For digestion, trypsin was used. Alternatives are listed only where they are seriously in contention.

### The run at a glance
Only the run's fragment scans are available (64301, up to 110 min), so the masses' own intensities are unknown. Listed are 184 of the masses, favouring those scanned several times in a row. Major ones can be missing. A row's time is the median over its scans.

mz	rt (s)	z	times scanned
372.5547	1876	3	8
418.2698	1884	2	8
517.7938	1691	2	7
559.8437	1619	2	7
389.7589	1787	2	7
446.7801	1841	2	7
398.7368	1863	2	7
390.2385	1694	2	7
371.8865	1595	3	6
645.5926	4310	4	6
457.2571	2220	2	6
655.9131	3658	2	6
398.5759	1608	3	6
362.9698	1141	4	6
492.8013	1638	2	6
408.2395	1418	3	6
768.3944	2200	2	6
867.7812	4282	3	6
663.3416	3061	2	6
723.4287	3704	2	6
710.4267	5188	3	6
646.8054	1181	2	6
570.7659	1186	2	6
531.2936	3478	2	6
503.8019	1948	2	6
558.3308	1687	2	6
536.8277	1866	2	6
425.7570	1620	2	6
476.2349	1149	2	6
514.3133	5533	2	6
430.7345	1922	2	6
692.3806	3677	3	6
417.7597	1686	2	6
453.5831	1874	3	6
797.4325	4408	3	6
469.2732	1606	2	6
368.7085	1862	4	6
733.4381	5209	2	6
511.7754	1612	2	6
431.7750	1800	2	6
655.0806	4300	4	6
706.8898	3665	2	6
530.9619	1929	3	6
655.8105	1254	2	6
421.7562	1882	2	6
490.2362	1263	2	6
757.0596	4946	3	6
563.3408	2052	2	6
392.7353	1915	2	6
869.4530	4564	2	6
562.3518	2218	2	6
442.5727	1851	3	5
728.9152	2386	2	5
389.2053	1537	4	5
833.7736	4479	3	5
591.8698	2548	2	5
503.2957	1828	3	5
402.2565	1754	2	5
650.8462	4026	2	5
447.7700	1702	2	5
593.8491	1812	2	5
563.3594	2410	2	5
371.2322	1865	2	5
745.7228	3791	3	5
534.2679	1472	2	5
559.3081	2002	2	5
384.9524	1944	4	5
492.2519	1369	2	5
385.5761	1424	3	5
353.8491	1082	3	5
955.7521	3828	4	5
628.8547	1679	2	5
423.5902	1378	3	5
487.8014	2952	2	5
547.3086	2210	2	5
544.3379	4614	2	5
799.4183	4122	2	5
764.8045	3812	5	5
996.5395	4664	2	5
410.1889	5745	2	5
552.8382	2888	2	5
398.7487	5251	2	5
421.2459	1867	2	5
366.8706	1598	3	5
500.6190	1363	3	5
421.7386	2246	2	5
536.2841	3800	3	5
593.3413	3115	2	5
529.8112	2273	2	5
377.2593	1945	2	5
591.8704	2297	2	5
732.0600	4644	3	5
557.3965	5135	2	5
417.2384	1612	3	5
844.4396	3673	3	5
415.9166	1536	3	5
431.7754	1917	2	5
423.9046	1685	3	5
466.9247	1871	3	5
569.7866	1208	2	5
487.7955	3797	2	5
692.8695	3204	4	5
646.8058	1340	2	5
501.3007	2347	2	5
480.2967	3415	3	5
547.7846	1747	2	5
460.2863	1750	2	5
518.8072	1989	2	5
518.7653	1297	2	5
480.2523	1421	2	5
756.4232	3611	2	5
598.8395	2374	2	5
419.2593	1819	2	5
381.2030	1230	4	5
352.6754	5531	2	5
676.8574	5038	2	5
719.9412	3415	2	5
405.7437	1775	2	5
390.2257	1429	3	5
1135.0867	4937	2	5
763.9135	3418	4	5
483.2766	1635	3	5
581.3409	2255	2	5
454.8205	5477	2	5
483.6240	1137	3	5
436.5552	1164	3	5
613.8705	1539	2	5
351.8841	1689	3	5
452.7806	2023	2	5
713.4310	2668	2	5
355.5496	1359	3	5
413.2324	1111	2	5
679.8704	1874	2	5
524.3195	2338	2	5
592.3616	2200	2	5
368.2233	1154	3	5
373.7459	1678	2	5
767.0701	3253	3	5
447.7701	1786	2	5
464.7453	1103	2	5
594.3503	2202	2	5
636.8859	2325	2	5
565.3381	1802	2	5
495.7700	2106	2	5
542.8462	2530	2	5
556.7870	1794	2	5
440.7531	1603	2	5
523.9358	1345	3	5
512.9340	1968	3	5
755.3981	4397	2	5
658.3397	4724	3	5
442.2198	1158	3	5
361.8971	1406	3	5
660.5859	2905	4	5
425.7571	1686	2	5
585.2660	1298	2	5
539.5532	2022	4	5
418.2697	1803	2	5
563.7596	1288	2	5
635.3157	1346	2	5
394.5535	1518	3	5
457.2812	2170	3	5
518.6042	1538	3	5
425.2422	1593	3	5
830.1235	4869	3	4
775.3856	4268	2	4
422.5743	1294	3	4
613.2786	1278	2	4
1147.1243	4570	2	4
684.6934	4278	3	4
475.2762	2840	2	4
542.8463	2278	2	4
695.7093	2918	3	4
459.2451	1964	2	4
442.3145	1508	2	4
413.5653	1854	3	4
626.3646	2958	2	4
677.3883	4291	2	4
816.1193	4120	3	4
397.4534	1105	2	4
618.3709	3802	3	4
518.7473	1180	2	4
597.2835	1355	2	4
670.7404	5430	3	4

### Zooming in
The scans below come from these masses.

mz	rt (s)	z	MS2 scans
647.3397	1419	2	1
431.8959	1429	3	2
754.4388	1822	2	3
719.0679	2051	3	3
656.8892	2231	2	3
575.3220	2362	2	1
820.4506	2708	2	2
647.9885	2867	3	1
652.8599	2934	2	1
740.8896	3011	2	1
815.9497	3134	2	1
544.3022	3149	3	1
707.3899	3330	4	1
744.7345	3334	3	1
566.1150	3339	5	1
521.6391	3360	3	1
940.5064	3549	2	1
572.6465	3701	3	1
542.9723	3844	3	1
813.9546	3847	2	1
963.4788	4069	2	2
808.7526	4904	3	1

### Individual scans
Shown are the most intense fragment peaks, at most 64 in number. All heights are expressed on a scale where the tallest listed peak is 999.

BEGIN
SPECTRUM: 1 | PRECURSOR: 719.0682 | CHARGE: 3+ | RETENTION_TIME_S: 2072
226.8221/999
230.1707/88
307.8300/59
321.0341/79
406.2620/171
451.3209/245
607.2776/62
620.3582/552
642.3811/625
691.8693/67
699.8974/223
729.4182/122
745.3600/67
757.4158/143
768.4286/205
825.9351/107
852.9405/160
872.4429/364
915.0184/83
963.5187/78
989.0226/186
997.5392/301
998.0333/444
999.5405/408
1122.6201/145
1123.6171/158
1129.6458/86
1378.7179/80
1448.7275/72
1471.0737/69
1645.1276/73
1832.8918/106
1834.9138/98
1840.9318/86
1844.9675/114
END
Proposed sequence: [TMTpro]-TVDHN[Deamidated]GGNK[TMTpro]GDK[TMTpro]
Probability: 99%
Also possible: none close
Annotated peaks: 406.2620 is b1; 451.3209 is y1; 620.3582 is b3; 642.3811 is y7^2; 699.8974 is y8^2; 729.4182 is a4; 757.4158 is b4; 768.4286 is y9^2; 825.9351 is y10^2; 852.9405 is b11^2; 872.4429 is b5

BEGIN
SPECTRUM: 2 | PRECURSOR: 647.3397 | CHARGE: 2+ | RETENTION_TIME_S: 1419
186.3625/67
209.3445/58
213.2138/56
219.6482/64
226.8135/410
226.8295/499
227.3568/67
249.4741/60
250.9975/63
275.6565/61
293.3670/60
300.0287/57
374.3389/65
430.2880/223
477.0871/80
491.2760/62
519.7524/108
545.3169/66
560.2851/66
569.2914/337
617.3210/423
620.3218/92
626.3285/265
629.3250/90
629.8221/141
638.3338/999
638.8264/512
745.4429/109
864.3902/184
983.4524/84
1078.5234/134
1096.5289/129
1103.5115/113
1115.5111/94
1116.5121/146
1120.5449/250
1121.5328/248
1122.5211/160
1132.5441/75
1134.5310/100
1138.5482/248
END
Proposed sequence: [TMTpro]-GEEEDRVR
Probability: 98%
Also possible: none close
Annotated peaks: 430.2880 is y3; 491.2760 is b2; 545.3169 is y4; 560.2851 is b7^2; 620.3218 is b3; 638.3338 is p-18^2; 638.8264 is p-17^2; 864.3902 is b5

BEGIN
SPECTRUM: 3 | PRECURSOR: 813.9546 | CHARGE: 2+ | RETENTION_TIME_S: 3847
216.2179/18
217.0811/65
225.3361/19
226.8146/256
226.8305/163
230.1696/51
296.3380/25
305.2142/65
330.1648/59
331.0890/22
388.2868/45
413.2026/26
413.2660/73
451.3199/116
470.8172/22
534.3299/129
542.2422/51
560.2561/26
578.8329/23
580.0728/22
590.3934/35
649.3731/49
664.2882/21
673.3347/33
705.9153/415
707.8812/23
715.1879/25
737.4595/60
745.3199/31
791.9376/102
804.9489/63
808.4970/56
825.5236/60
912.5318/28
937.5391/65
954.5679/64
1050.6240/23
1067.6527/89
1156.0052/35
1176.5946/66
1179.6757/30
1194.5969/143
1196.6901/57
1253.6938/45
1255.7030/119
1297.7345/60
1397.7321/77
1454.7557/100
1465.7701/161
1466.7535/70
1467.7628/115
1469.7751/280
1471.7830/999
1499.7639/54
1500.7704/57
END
Proposed sequence: TDITELEAFRK[TMTpro]
Probability: 99%
Also possible: none close
Annotated peaks: 217.0811 is b2; 305.2142 is cleaved tag; 330.1648 is b3; 413.2026 is b4-18; 451.3199 is y1; 534.3299 is y6^2; 542.2422 is b5-18; 560.2561 is b5; 590.3934 is y2-17; 649.3731 is y8^2; 673.3347 is b6; 705.9153 is y9^2; 737.4595 is y3-17; 804.9489 is p-18^2; 808.4970 is y4-17; 825.5236 is y4; 937.5391 is y5-17; 954.5679 is y5; 1050.6240 is y6-17; 1067.6527 is y6; 1176.5946 is b10; 1179.6757 is y7-17; 1196.6901 is y7; 1297.7345 is y8

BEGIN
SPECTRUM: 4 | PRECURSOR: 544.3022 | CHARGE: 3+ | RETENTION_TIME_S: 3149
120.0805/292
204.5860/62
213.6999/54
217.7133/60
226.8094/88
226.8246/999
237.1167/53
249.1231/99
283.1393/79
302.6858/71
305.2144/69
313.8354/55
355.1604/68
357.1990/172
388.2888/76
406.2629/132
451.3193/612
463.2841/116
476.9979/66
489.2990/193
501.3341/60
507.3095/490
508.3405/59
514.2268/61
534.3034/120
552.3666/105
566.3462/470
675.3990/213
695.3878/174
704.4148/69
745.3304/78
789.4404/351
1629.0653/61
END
Proposed sequence: [TMTpro]-TTPANFEDK[TMTpro]
Probability: 99%
Also possible: none close
Annotated peaks: 120.0805 is imm F; 283.1393 is internal PAN; 305.2144 is cleaved tag; 406.2629 is b1; 451.3193 is y1; 489.2990 is b2-18; 507.3095 is b2; 566.3462 is y2; 675.3990 is b4; 695.3878 is y3; 789.4404 is b5

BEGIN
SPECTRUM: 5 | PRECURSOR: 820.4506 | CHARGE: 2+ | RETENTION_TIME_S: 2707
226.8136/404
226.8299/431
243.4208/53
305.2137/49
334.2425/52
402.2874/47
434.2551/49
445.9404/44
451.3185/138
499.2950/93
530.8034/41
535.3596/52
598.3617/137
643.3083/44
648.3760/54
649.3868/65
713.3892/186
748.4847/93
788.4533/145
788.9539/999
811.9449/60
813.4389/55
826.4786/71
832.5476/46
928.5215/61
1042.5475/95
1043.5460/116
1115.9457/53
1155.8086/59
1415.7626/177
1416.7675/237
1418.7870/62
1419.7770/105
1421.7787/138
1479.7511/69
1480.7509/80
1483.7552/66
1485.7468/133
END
Proposed sequence: [TMTpro]-GHVDLTDM[Oxidation]K[TMTpro]
Probability: 99%
Also possible: none close
Annotated peaks: 305.2137 is cleaved tag; 334.2425 is a1; 451.3185 is y1; 499.2950 is b2; 598.3617 is b3; 649.3868 is y3-64; 713.3892 is b4; 788.4533 is p-64^2; 811.9449 is p-17^2; 826.4786 is b5; 1042.5475 is b7; 1043.5460 is b7 isotope

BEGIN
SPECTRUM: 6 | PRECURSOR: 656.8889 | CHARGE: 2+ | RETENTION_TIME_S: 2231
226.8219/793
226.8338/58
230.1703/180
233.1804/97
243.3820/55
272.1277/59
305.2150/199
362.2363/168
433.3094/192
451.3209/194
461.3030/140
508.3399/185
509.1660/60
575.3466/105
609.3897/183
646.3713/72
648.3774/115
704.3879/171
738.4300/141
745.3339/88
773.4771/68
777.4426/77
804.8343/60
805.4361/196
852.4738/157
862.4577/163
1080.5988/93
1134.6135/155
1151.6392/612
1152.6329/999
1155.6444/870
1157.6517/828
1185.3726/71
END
Proposed sequence: [TMTpro]-GVNETGK[TMTpro]
Probability: 99%
Also possible: none close
Annotated peaks: 305.2150 is cleaved tag; 362.2363 is b1; 433.3094 is a2; 451.3209 is y1; 461.3030 is b2; 508.3399 is y2; 575.3466 is b3; 609.3897 is y3; 648.3774 is p-17^2; 704.3879 is b4; 738.4300 is y4; 777.4426 is a5; 805.4361 is b5; 852.4738 is y5; 862.4577 is b6

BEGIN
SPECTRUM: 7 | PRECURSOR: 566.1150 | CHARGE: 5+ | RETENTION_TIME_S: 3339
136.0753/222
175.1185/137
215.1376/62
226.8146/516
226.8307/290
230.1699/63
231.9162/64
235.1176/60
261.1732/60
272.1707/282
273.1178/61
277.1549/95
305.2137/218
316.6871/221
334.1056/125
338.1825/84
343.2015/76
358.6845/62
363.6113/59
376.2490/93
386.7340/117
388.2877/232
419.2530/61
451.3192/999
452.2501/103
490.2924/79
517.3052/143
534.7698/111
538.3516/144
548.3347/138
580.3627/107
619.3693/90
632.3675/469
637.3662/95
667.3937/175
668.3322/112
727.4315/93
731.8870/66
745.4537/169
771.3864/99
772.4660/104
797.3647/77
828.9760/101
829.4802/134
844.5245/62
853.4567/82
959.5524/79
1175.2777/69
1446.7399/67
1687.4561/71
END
Proposed sequence: [TMTpro]-M[Oxidation]TDEAGEDAK[TMTpro]LVAVPHSK[TMTpro]
Probability: 90%
Also possible: none close
Annotated peaks: 305.2137 is cleaved tag; 386.7340 is y4^2; 451.3192 is y1; 452.2501 is b1; 538.3516 is y2; 619.3693 is internal DAK[TMTpro]; 668.3322 is b3; 772.4660 is y4; 797.3647 is b4
Likely interfering peptide: [TMTpro]-AQQIVDATDK[TMTpro]/3 at m/z 566.33, with 632.3675 is b3; 667.3937 is y3; 745.4537 is b4; 844.5245 is b5; 853.4567 is y5; 959.5524 is b6

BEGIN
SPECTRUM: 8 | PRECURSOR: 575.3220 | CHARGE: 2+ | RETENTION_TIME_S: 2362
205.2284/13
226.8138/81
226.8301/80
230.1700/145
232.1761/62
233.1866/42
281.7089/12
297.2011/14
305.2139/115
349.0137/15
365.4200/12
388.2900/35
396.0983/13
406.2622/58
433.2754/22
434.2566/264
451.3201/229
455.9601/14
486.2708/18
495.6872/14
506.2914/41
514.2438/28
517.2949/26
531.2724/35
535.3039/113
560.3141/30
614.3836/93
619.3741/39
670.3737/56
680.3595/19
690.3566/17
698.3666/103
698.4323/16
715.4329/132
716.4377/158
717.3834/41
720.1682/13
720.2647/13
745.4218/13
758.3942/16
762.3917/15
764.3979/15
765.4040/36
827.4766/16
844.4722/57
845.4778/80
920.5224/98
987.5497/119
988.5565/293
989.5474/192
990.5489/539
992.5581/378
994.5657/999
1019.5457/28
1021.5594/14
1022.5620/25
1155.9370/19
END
Proposed sequence: [TMTpro]-SNIPMQR
Probability: 30%
Also possible: none close
Annotated peaks: 305.2139 is cleaved tag; 506.2914 is b2; 514.2438 is y4-17; 531.2724 is y4; 619.3741 is b3; 716.4377 is b4; 758.3942 is y6

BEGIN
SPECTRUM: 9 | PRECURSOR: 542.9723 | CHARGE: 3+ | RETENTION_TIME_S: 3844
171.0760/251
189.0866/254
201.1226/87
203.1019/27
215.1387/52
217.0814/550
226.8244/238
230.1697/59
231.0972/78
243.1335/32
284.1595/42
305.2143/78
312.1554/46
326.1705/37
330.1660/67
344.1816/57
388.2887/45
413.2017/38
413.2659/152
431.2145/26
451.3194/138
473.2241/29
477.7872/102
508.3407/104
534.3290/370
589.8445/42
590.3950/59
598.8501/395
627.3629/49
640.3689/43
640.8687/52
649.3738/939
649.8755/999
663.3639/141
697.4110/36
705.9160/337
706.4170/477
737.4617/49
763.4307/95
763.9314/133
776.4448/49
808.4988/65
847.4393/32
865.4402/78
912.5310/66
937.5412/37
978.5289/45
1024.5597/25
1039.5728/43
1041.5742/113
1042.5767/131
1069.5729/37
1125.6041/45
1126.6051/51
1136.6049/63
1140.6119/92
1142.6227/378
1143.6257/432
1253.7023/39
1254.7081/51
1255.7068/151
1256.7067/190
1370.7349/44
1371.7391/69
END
The same neutral mass as scan 3, at another charge and at about the same time. The peaks in common include that scan's b2, b3, y1, y6^2, y8^2 and y9^2.
Proposed sequence: TDITELEAFRK[TMTpro]
Probability: 99%
Also possible: none close
Annotated peaks: 189.0866 is a2; 203.1019 is internal TE-28; 215.1387 is internal IT; 217.0814 is b2; 231.0972 is internal TE; 243.1335 is internal EL; 305.2143 is cleaved tag; 312.1554 is b3-18; 326.1705 is internal ITE-18; 330.1660 is b3; 344.1816 is internal ITE; 413.2017 is b4-18; 413.2659 is y4^2; 431.2145 is b4; 451.3194 is y1; 473.2241 is internal TELE; 477.7872 is y5^2; 534.3290 is y6^2; 589.8445 is y7-18^2; 590.3950 is y2-17; 598.8501 is y7^2; 640.3689 is y8-18^2; 640.8687 is y8-18^2 isotope; 649.3738 is y8^2; 649.8755 is y8^2 isotope; 705.9160 is y9^2; 706.4170 is y9^2 isotope; 737.4617 is y3-17; 763.4307 is y10^2; 763.9314 is y10^2 isotope; 808.4988 is y4-17; 937.5412 is y5-17

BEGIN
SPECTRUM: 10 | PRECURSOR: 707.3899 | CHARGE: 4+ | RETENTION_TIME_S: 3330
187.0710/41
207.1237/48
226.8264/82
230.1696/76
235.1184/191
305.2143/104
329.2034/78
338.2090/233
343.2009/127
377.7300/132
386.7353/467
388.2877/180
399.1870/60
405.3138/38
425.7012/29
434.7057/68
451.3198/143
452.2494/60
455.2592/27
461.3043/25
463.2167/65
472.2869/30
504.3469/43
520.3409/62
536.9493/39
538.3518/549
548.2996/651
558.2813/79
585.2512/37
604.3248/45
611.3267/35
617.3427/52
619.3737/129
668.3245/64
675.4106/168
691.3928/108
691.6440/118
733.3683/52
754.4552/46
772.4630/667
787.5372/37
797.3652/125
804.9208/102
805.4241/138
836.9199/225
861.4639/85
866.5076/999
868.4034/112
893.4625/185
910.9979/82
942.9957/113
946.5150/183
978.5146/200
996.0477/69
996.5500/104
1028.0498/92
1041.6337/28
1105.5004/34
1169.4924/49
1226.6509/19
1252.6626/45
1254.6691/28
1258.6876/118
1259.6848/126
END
The same neutral mass as scan 7, in a different charge state and at about the same time. The peaks in common include scan 7's b1, b3, b4, y1, y2, y4 and y4^2.
Proposed sequence: [TMTpro]-M[Oxidation]TDEAGEDAK[TMTpro]LVAVPHSK[TMTpro]
Probability: 99%
Also possible: none close
Annotated peaks: 187.0710 is internal GE; 207.1237 is internal PH-28; 235.1184 is internal PH; 305.2143 is cleaved tag; 329.2034 is y3-18^2; 338.2090 is y3^2; 377.7300 is y4-18^2; 386.7353 is y4^2; 451.3198 is y1; 452.2494 is b1; 504.3469 is internal AK[TMTpro]; 520.3409 is y2-18; 538.3518 is y2; 604.3248 is b3-64; 619.3737 is internal DAK[TMTpro]; 668.3245 is b3; 675.4106 is y3; 691.3928 is p-64^4; 691.6440 is p-64^4 isotope; 733.3683 is b4-64; 754.4552 is y4-18; 772.4630 is y4; 797.3652 is b4; 836.9199 is b10^2; 868.4034 is b5; 893.4625 is b11^2; 942.9957 is b12^2; 978.5146 is b13^2; 1028.0498 is b14^2; 1041.6337 is y7; 1105.5004 is b8-64; 1169.4924 is b8

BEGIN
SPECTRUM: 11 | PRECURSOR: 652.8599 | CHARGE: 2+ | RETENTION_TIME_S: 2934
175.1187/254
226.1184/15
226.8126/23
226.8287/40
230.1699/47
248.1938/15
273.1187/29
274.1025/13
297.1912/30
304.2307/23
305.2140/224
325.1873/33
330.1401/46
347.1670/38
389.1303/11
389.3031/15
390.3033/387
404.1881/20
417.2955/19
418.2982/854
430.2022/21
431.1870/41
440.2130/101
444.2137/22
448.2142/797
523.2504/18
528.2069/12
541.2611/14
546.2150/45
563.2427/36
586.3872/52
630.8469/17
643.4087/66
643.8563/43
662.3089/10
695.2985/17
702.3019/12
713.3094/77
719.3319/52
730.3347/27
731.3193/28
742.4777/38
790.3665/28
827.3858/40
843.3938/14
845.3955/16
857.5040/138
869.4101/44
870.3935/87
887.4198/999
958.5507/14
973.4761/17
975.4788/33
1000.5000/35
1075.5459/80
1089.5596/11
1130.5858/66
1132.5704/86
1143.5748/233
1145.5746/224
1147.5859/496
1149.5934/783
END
Proposed sequence: [TMTpro]-IPAGVDTGDR
Probability: 99%
Also possible: none close
Annotated peaks: 175.1187 is y1; 226.1184 is internal PAG; 273.1187 is y2-17; 274.1025 is internal DTG; 305.2140 is cleaved tag; 325.1873 is internal PAGV; 330.1401 is y3-17; 347.1670 is y3; 389.1303 is internal DTGD; 390.3033 is a1; 418.2982 is b1; 430.2022 is y4-18; 431.1870 is y4-17; 440.2130 is internal PAGVD; 444.2137 is y9^2; 448.2142 is y4; 541.2611 is internal PAGVDT; 546.2150 is y5-17; 563.2427 is y5; 586.3872 is b3; 643.4087 is b4; 643.8563 is p-18^2; 662.3089 is y6; 702.3019 is y7-17; 719.3319 is y7; 742.4777 is b5; 790.3665 is y8; 857.5040 is b6; 869.4101 is y9-18; 870.3935 is y9-17; 887.4198 is y9; 958.5507 is b7

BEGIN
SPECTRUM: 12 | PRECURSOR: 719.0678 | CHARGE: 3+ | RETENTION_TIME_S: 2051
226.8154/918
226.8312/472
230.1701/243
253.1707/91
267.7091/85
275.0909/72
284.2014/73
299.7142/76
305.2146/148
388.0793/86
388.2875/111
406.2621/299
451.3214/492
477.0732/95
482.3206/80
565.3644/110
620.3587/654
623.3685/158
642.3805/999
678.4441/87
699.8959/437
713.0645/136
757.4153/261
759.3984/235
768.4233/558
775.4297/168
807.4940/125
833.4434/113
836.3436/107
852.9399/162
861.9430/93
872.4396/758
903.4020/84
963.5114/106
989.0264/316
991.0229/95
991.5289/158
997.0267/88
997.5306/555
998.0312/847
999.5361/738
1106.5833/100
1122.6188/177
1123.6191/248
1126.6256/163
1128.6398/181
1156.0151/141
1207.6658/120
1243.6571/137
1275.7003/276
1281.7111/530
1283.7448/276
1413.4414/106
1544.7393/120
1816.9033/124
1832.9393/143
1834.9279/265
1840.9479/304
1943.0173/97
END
Same precursor as scan 1 and at about the same time. Shared peaks include scan 1's b3, b4, b5, b11^2, y1, y7^2, y8^2 and y9^2.
Proposed sequence: [TMTpro]-TVDHN[Deamidated]GGNK[TMTpro]GDK[TMTpro]
Probability: 99%
Also possible: none close
Annotated peaks: 305.2146 is cleaved tag; 406.2621 is b1; 451.3214 is y1; 620.3587 is b3; 623.3685 is y3; 642.3805 is y7^2; 699.8959 is y8^2; 713.0645 is p-18^3; 757.4153 is b4; 768.4233 is y9^2; 852.9399 is b11^2; 872.4396 is b5; 1283.7448 is y7

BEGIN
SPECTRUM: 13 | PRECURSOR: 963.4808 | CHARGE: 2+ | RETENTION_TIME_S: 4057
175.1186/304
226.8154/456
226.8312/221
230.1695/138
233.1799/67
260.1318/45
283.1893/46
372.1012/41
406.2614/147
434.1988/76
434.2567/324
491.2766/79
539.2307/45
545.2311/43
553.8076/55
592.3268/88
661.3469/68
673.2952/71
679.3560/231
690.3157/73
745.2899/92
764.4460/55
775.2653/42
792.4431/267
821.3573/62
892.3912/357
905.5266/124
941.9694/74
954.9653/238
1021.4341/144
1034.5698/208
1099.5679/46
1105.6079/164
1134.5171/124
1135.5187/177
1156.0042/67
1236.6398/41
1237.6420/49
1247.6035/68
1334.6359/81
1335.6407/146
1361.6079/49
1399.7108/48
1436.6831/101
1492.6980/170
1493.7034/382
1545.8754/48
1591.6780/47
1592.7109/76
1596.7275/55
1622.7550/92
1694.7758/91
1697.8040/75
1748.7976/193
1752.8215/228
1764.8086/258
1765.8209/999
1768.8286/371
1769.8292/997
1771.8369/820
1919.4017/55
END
Proposed sequence: [TMTpro]-EGTSIIEAMQQSGDR
Probability: 99%
Also possible: none close
Annotated peaks: 175.1186 is y1; 406.2614 is a1; 434.1988 is y4; 434.2567 is b1; 491.2766 is b2; 545.2311 is y5-17; 592.3268 is b3; 661.3469 is b4-18; 673.2952 is y6-17; 679.3560 is b4; 690.3157 is y6; 764.4460 is a5; 792.4431 is b5; 821.3573 is y7; 892.3912 is y8; 905.5266 is b6; 954.9653 is p-17^2; 1021.4341 is y9; 1034.5698 is b7; 1105.6079 is b8; 1134.5171 is y10; 1236.6398 is b9; 1237.6420 is b9 isotope; 1247.6035 is y11; 1334.6359 is y12; 1492.6980 is y14

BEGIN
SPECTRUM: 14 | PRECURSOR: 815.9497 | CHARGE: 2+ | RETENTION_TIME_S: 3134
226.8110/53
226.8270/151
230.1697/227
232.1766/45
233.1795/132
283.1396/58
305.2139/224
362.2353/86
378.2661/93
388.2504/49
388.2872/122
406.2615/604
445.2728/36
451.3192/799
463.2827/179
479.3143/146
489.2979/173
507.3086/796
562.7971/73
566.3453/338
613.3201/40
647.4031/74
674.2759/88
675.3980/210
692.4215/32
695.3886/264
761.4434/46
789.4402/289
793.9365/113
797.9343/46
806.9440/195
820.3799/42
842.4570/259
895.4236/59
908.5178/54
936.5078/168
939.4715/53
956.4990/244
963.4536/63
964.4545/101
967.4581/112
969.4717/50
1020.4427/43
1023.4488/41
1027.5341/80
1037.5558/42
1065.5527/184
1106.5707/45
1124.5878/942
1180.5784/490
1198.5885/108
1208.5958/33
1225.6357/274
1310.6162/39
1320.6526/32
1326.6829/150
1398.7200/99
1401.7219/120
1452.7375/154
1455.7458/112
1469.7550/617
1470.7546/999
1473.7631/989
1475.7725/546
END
Same neutral mass as scan 4, in a different charge state and at about the same time. Shared peaks include that scan's b1, b2, b4, b5, y1, y2 and y3.
Proposed sequence: [TMTpro]-TTPANFEDK[TMTpro]
Probability: 99%
Also possible: none close
Annotated peaks: 283.1396 is internal PAN; 305.2139 is cleaved tag; 378.2661 is a1; 406.2615 is b1; 451.3192 is y1; 479.3143 is a2; 489.2979 is b2-18; 507.3086 is b2; 562.7971 is y7^2; 566.3453 is y2; 613.3201 is y8^2; 647.4031 is a4; 674.2759 is internal PANFED; 675.3980 is b4; 695.3886 is y3; 761.4434 is a5; 789.4402 is b5; 806.9440 is p-18^2; 842.4570 is y4; 908.5178 is a6; 936.5078 is b6; 939.4715 is y5-17; 956.4990 is y5; 1027.5341 is y6; 1037.5558 is a7; 1065.5527 is b7; 1106.5707 is y7-18; 1124.5878 is y7; 1180.5784 is b8; 1225.6357 is y8

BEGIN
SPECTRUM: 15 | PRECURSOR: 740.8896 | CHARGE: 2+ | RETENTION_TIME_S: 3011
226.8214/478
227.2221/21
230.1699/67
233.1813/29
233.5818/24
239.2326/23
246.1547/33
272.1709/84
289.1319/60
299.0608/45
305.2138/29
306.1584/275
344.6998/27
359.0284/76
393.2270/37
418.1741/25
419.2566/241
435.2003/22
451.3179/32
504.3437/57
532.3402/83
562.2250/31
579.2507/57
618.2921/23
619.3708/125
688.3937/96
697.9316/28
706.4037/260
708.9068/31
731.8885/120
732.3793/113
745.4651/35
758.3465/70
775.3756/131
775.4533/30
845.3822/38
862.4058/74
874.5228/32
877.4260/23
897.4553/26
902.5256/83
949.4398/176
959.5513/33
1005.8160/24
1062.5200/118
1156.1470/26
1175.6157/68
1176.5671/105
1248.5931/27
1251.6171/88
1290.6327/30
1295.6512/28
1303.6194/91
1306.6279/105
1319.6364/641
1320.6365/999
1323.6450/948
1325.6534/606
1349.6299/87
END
Proposed sequence: [TMTpro]-NISSPVGSEMR
Probability: 99%
Also possible: none close
Annotated peaks: 289.1319 is y2-17; 305.2138 is cleaved tag; 306.1584 is y2; 418.1741 is y3-17; 419.2566 is b1; 435.2003 is y3; 504.3437 is a2; 532.3402 is b2; 562.2250 is y5-17; 579.2507 is y5; 619.3708 is b3; 688.3937 is b4-18; 706.4037 is b4; 731.8885 is p-18^2; 732.3793 is p-17^2; 758.3465 is y7-17; 775.3756 is y7; 845.3822 is y8-17; 862.4058 is y8; 902.5256 is b6; 949.4398 is y9; 959.5513 is b7; 1062.5200 is y10; 1175.6157 is b9

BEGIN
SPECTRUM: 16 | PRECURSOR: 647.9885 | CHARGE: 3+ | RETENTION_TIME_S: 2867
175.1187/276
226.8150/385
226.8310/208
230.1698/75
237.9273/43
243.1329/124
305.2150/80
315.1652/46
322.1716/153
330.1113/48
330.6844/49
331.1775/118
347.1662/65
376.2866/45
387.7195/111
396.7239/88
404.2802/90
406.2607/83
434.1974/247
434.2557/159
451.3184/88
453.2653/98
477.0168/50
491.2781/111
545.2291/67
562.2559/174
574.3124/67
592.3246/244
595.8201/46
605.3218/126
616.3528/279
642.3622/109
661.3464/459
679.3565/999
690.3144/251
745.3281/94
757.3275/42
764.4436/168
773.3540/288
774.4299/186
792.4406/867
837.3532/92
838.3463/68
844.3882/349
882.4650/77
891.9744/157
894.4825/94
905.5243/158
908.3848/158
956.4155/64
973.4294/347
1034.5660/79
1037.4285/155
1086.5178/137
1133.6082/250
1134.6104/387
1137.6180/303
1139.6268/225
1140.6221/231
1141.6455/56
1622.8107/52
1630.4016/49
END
Relative to scan 13, the neutral mass is about 16.00 Da heavier. The peaks in common include scan 13's b3, b4, b5, b6, b7, y1, y4 and y6. Moved by the same mass: that scan's y7 to 837.3532, y8 to 908.3848, y9 to 1037.4285.
Proposed sequence: [TMTpro]-EGTSIIEAM[Oxidation]QQSGDR
Probability: 99%
Also possible: none close
Annotated peaks: 175.1187 is y1; 243.1329 is internal IE; 305.2150 is cleaved tag; 347.1662 is y3; 406.2607 is a1; 434.1974 is y4; 434.2557 is b1; 491.2781 is b2; 545.2291 is y5-17; 562.2559 is y5; 574.3124 is b3-18; 592.3246 is b3; 661.3464 is b4-18; 679.3565 is b4; 690.3144 is y6; 764.4436 is a5; 773.3540 is y7-64; 774.4299 is b5-18; 792.4406 is b5; 837.3532 is y7; 844.3882 is y8-64; 905.5243 is b6; 908.3848 is y8; 973.4294 is y9-64; 1034.5660 is b7; 1037.4285 is y9; 1086.5178 is y10-64

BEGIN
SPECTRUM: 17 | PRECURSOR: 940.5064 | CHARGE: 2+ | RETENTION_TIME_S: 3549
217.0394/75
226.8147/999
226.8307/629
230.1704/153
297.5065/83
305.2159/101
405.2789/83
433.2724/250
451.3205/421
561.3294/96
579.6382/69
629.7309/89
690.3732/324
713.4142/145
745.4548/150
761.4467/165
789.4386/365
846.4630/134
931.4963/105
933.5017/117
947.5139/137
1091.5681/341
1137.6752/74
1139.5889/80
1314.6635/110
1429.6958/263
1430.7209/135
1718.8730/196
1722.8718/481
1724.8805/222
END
Proposed sequence: [TMTpro]-QQEVGTGYFDK[TMTpro]
Probability: 99%
Also possible: none close
Annotated peaks: 305.2159 is cleaved tag; 405.2789 is a1; 433.2724 is b1; 451.3205 is y1; 561.3294 is b2; 690.3732 is b3; 713.4142 is y3; 761.4467 is a4; 789.4386 is b4; 846.4630 is b5; 931.4963 is p-18^2; 933.5017 is y5; 947.5139 is b6; 1091.5681 is y7; 1314.6635 is b9; 1429.6958 is b10; 1430.7209 is y10-17

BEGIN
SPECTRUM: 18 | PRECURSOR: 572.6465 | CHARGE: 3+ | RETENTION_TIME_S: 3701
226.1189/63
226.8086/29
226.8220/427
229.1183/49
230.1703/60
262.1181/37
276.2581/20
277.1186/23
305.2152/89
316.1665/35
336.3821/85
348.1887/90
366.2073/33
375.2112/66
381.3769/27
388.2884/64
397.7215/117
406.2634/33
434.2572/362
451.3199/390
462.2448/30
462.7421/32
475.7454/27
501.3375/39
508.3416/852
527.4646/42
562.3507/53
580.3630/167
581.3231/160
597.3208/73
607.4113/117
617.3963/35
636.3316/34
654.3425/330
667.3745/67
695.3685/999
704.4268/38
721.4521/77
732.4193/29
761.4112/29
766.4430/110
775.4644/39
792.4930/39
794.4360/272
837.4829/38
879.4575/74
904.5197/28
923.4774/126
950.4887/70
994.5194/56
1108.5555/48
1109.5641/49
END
Proposed sequence: [TMTpro]-EYGPQAWEK[TMTpro]
Probability: 99%
Also possible: none close
Annotated peaks: 305.2152 is cleaved tag; 375.2112 is y3-17^2; 406.2634 is a1; 434.2572 is b1; 451.3199 is y1; 562.3507 is y2-18; 580.3630 is y2; 597.3208 is b2; 636.3316 is b3-18; 654.3425 is b3; 766.4430 is y3; 837.4829 is y4; 879.4575 is b5; 950.4887 is b6

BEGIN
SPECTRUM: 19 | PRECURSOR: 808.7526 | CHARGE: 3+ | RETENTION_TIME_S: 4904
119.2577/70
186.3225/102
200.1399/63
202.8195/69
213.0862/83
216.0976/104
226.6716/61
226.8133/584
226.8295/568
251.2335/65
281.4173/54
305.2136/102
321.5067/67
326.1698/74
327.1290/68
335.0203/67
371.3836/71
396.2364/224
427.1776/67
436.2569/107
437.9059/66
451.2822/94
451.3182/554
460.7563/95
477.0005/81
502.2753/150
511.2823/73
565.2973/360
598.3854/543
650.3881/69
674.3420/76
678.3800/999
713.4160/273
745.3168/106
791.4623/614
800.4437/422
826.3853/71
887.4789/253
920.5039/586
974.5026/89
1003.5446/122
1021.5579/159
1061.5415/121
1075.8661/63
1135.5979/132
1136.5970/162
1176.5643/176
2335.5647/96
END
Proposed sequence: [TMTpro]-MEILETNIDSSSSDFK[TMTpro]
Probability: 99%
Also possible: none close
Annotated peaks: 216.0976 is internal TN; 305.2136 is cleaved tag; 436.2569 is b1; 451.3182 is y1; 565.2973 is b2; 598.3854 is y2; 650.3881 is a3; 678.3800 is b3; 713.4160 is y3; 791.4623 is b4; 800.4437 is y4; 887.4789 is y5; 920.5039 is b5; 974.5026 is y6; 1003.5446 is b6-18; 1021.5579 is b6; 1061.5415 is y7; 1135.5979 is b7; 1136.5970 is b7 isotope; 1176.5643 is y8

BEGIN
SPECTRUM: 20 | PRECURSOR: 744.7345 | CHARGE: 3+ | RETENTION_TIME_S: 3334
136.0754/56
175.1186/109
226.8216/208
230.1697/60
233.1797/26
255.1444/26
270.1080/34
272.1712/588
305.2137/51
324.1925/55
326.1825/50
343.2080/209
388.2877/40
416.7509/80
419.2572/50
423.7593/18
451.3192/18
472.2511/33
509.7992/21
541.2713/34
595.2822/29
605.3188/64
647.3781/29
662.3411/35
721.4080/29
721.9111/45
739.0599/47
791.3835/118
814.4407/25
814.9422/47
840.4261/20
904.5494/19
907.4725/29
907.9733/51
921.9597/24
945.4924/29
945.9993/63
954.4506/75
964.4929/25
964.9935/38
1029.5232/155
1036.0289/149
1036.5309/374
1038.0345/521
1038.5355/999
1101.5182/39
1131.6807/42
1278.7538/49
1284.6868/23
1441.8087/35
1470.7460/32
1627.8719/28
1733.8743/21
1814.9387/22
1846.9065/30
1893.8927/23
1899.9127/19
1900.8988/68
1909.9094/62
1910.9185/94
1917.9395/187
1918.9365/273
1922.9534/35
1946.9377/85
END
Proposed sequence: [TMTpro]-NGEGEYFINK[TMTpro]EPAR
Probability: 95%
Also possible: none close
Annotated peaks: 136.0754 is imm Y; 175.1186 is y1; 305.2137 is cleaved tag; 326.1825 is y3-17; 343.2080 is y3; 419.2572 is b1; 472.2511 is y4; 509.7992 is y6^2; 605.3188 is b3; 662.3411 is b4; 721.4080 is y9^2; 721.9111 is y9^2 isotope; 739.0599 is p-17^3; 791.3835 is b5; 814.4407 is y11^2; 814.9422 is y11^2 isotope; 904.5494 is y5; 907.4725 is y13^2; 907.9733 is y13^2 isotope; 945.4924 is b11^2; 945.9993 is b11^2 isotope; 954.4506 is b6; 1101.5182 is b7; 1131.6807 is y7; 1278.7538 is y8; 1441.8087 is y9; 1627.8719 is y11

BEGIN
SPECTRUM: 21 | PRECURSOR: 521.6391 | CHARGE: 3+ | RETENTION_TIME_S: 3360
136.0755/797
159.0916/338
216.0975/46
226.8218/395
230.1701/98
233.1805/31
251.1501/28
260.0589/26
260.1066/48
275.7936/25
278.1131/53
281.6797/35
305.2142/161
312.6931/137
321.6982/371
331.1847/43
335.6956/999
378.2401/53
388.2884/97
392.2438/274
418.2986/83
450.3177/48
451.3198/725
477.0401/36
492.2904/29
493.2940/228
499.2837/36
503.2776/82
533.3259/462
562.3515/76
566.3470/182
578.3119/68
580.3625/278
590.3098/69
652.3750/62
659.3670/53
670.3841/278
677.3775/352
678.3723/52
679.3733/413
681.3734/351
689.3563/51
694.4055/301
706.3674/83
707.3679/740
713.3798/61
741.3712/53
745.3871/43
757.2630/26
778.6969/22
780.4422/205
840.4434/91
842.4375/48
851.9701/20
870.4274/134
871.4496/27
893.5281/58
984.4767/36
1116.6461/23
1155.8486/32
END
Proposed sequence: [TMTpro]-LN[Deamidated]HLVDDK[TMTpro]
Probability: 99%
Also possible: none close
Annotated peaks: 305.2142 is cleaved tag; 335.6956 is b3^2; 418.2986 is b1; 451.3198 is y1; 499.2837 is b6^2; 533.3259 is b2; 566.3470 is y2; 652.3750 is b3-18; 670.3841 is b3; 681.3734 is y3; 780.4422 is y4; 893.5281 is y5

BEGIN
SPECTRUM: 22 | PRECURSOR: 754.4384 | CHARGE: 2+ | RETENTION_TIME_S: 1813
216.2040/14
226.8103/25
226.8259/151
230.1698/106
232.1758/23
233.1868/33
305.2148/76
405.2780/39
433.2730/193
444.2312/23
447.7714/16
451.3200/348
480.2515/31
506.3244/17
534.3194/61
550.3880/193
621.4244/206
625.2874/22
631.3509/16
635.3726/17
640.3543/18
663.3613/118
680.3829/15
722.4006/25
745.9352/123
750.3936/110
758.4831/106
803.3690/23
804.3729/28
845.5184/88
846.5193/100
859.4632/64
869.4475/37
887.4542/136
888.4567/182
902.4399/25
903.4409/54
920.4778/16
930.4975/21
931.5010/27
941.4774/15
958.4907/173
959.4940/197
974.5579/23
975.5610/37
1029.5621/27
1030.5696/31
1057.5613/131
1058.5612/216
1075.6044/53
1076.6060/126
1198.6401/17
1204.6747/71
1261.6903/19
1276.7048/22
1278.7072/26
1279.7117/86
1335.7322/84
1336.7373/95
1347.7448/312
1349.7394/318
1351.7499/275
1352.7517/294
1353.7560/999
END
Proposed sequence: [TMTpro]-QTESHAVK[TMTpro]
Probability: 99%
Also possible: none close
Annotated peaks: 305.2148 is cleaved tag; 405.2780 is a1; 433.2730 is b1; 444.2312 is b5^2; 451.3200 is y1; 506.3244 is a2; 534.3194 is b2; 550.3880 is y2; 621.4244 is y3; 635.3726 is a3; 663.3613 is b3; 722.4006 is a4; 750.3936 is b4; 758.4831 is y4; 845.5184 is y5; 859.4632 is a5; 869.4475 is b5-18; 887.4542 is b5; 930.4975 is a6; 958.4907 is b6; 959.4940 is b6 isotope; 974.5579 is y6; 1029.5621 is a7; 1030.5696 is a7 isotope; 1057.5613 is b7; 1075.6044 is y7

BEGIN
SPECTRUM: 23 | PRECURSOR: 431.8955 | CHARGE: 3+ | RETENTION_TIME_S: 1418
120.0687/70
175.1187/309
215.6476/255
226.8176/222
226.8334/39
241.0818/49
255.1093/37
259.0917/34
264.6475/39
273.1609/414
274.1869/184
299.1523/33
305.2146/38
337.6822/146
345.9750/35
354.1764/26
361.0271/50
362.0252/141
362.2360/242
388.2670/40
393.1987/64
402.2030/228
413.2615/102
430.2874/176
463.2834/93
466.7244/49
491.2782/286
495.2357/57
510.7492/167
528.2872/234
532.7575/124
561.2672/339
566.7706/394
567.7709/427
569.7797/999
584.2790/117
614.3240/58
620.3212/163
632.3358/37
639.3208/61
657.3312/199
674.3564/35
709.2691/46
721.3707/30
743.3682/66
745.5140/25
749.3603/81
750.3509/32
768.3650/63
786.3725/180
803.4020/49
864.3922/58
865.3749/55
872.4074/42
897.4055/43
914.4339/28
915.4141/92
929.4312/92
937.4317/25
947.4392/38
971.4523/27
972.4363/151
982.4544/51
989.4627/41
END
Same neutral mass as scan 2, in a different charge state and at about the same time. The peaks in common include that scan's b2, b3, b5 and y3.
Proposed sequence: [TMTpro]-GEEEDRVR
Probability: 99%
Also possible: none close
Annotated peaks: 175.1187 is y1; 215.6476 is y3^2; 241.0818 is internal EE-18; 259.0917 is internal EE; 264.6475 is y4-17^2; 273.1609 is y4^2; 274.1869 is y2; 305.2146 is cleaved tag; 337.6822 is y5^2; 362.2360 is b1; 393.1987 is y6-18^2; 402.2030 is y6^2; 413.2615 is y3-17; 430.2874 is y3; 463.2834 is a2; 466.7244 is y7^2; 491.2782 is b2; 510.7492 is b6^2; 528.2872 is y4-17; 620.3212 is b3; 657.3312 is y5-17; 674.3564 is y5; 721.3707 is a4; 749.3603 is b4; 786.3725 is y6-17; 803.4020 is y6; 864.3922 is b5; 914.4339 is y7-18; 915.4141 is y7-17

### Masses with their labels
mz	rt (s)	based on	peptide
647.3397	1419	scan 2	[TMTpro]-GEEEDRVR
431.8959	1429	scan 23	[TMTpro]-GEEEDRVR
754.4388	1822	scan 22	[TMTpro]-QTESHAVK[TMTpro]
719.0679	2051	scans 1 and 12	[TMTpro]-TVDHN[Deamidated]GGNK[TMTpro]GDK[TMTpro]
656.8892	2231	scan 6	[TMTpro]-GVNETGK[TMTpro]
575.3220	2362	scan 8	[TMTpro]-SNIPMQR (only a guess)
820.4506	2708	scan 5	[TMTpro]-GHVDLTDM[Oxidation]K[TMTpro]
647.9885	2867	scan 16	[TMTpro]-EGTSIIEAM[Oxidation]QQSGDR
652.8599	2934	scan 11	[TMTpro]-IPAGVDTGDR
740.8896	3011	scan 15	[TMTpro]-NISSPVGSEMR
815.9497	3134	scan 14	[TMTpro]-TTPANFEDK[TMTpro]
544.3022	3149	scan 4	[TMTpro]-TTPANFEDK[TMTpro]
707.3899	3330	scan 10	[TMTpro]-M[Oxidation]TDEAGEDAK[TMTpro]LVAVPHSK[TMTpro]
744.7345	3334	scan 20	[TMTpro]-NGEGEYFINK[TMTpro]EPAR
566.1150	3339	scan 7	[TMTpro]-M[Oxidation]TDEAGEDAK[TMTpro]LVAVPHSK[TMTpro]
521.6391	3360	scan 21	[TMTpro]-LN[Deamidated]HLVDDK[TMTpro]
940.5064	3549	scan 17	[TMTpro]-QQEVGTGYFDK[TMTpro]
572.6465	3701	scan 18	[TMTpro]-EYGPQAWEK[TMTpro]
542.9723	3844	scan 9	TDITELEAFRK[TMTpro]
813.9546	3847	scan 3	TDITELEAFRK[TMTpro]
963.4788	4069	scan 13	[TMTpro]-EGTSIIEAMQQSGDR
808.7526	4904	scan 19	[TMTpro]-MEILETNIDSSSSDFK[TMTpro]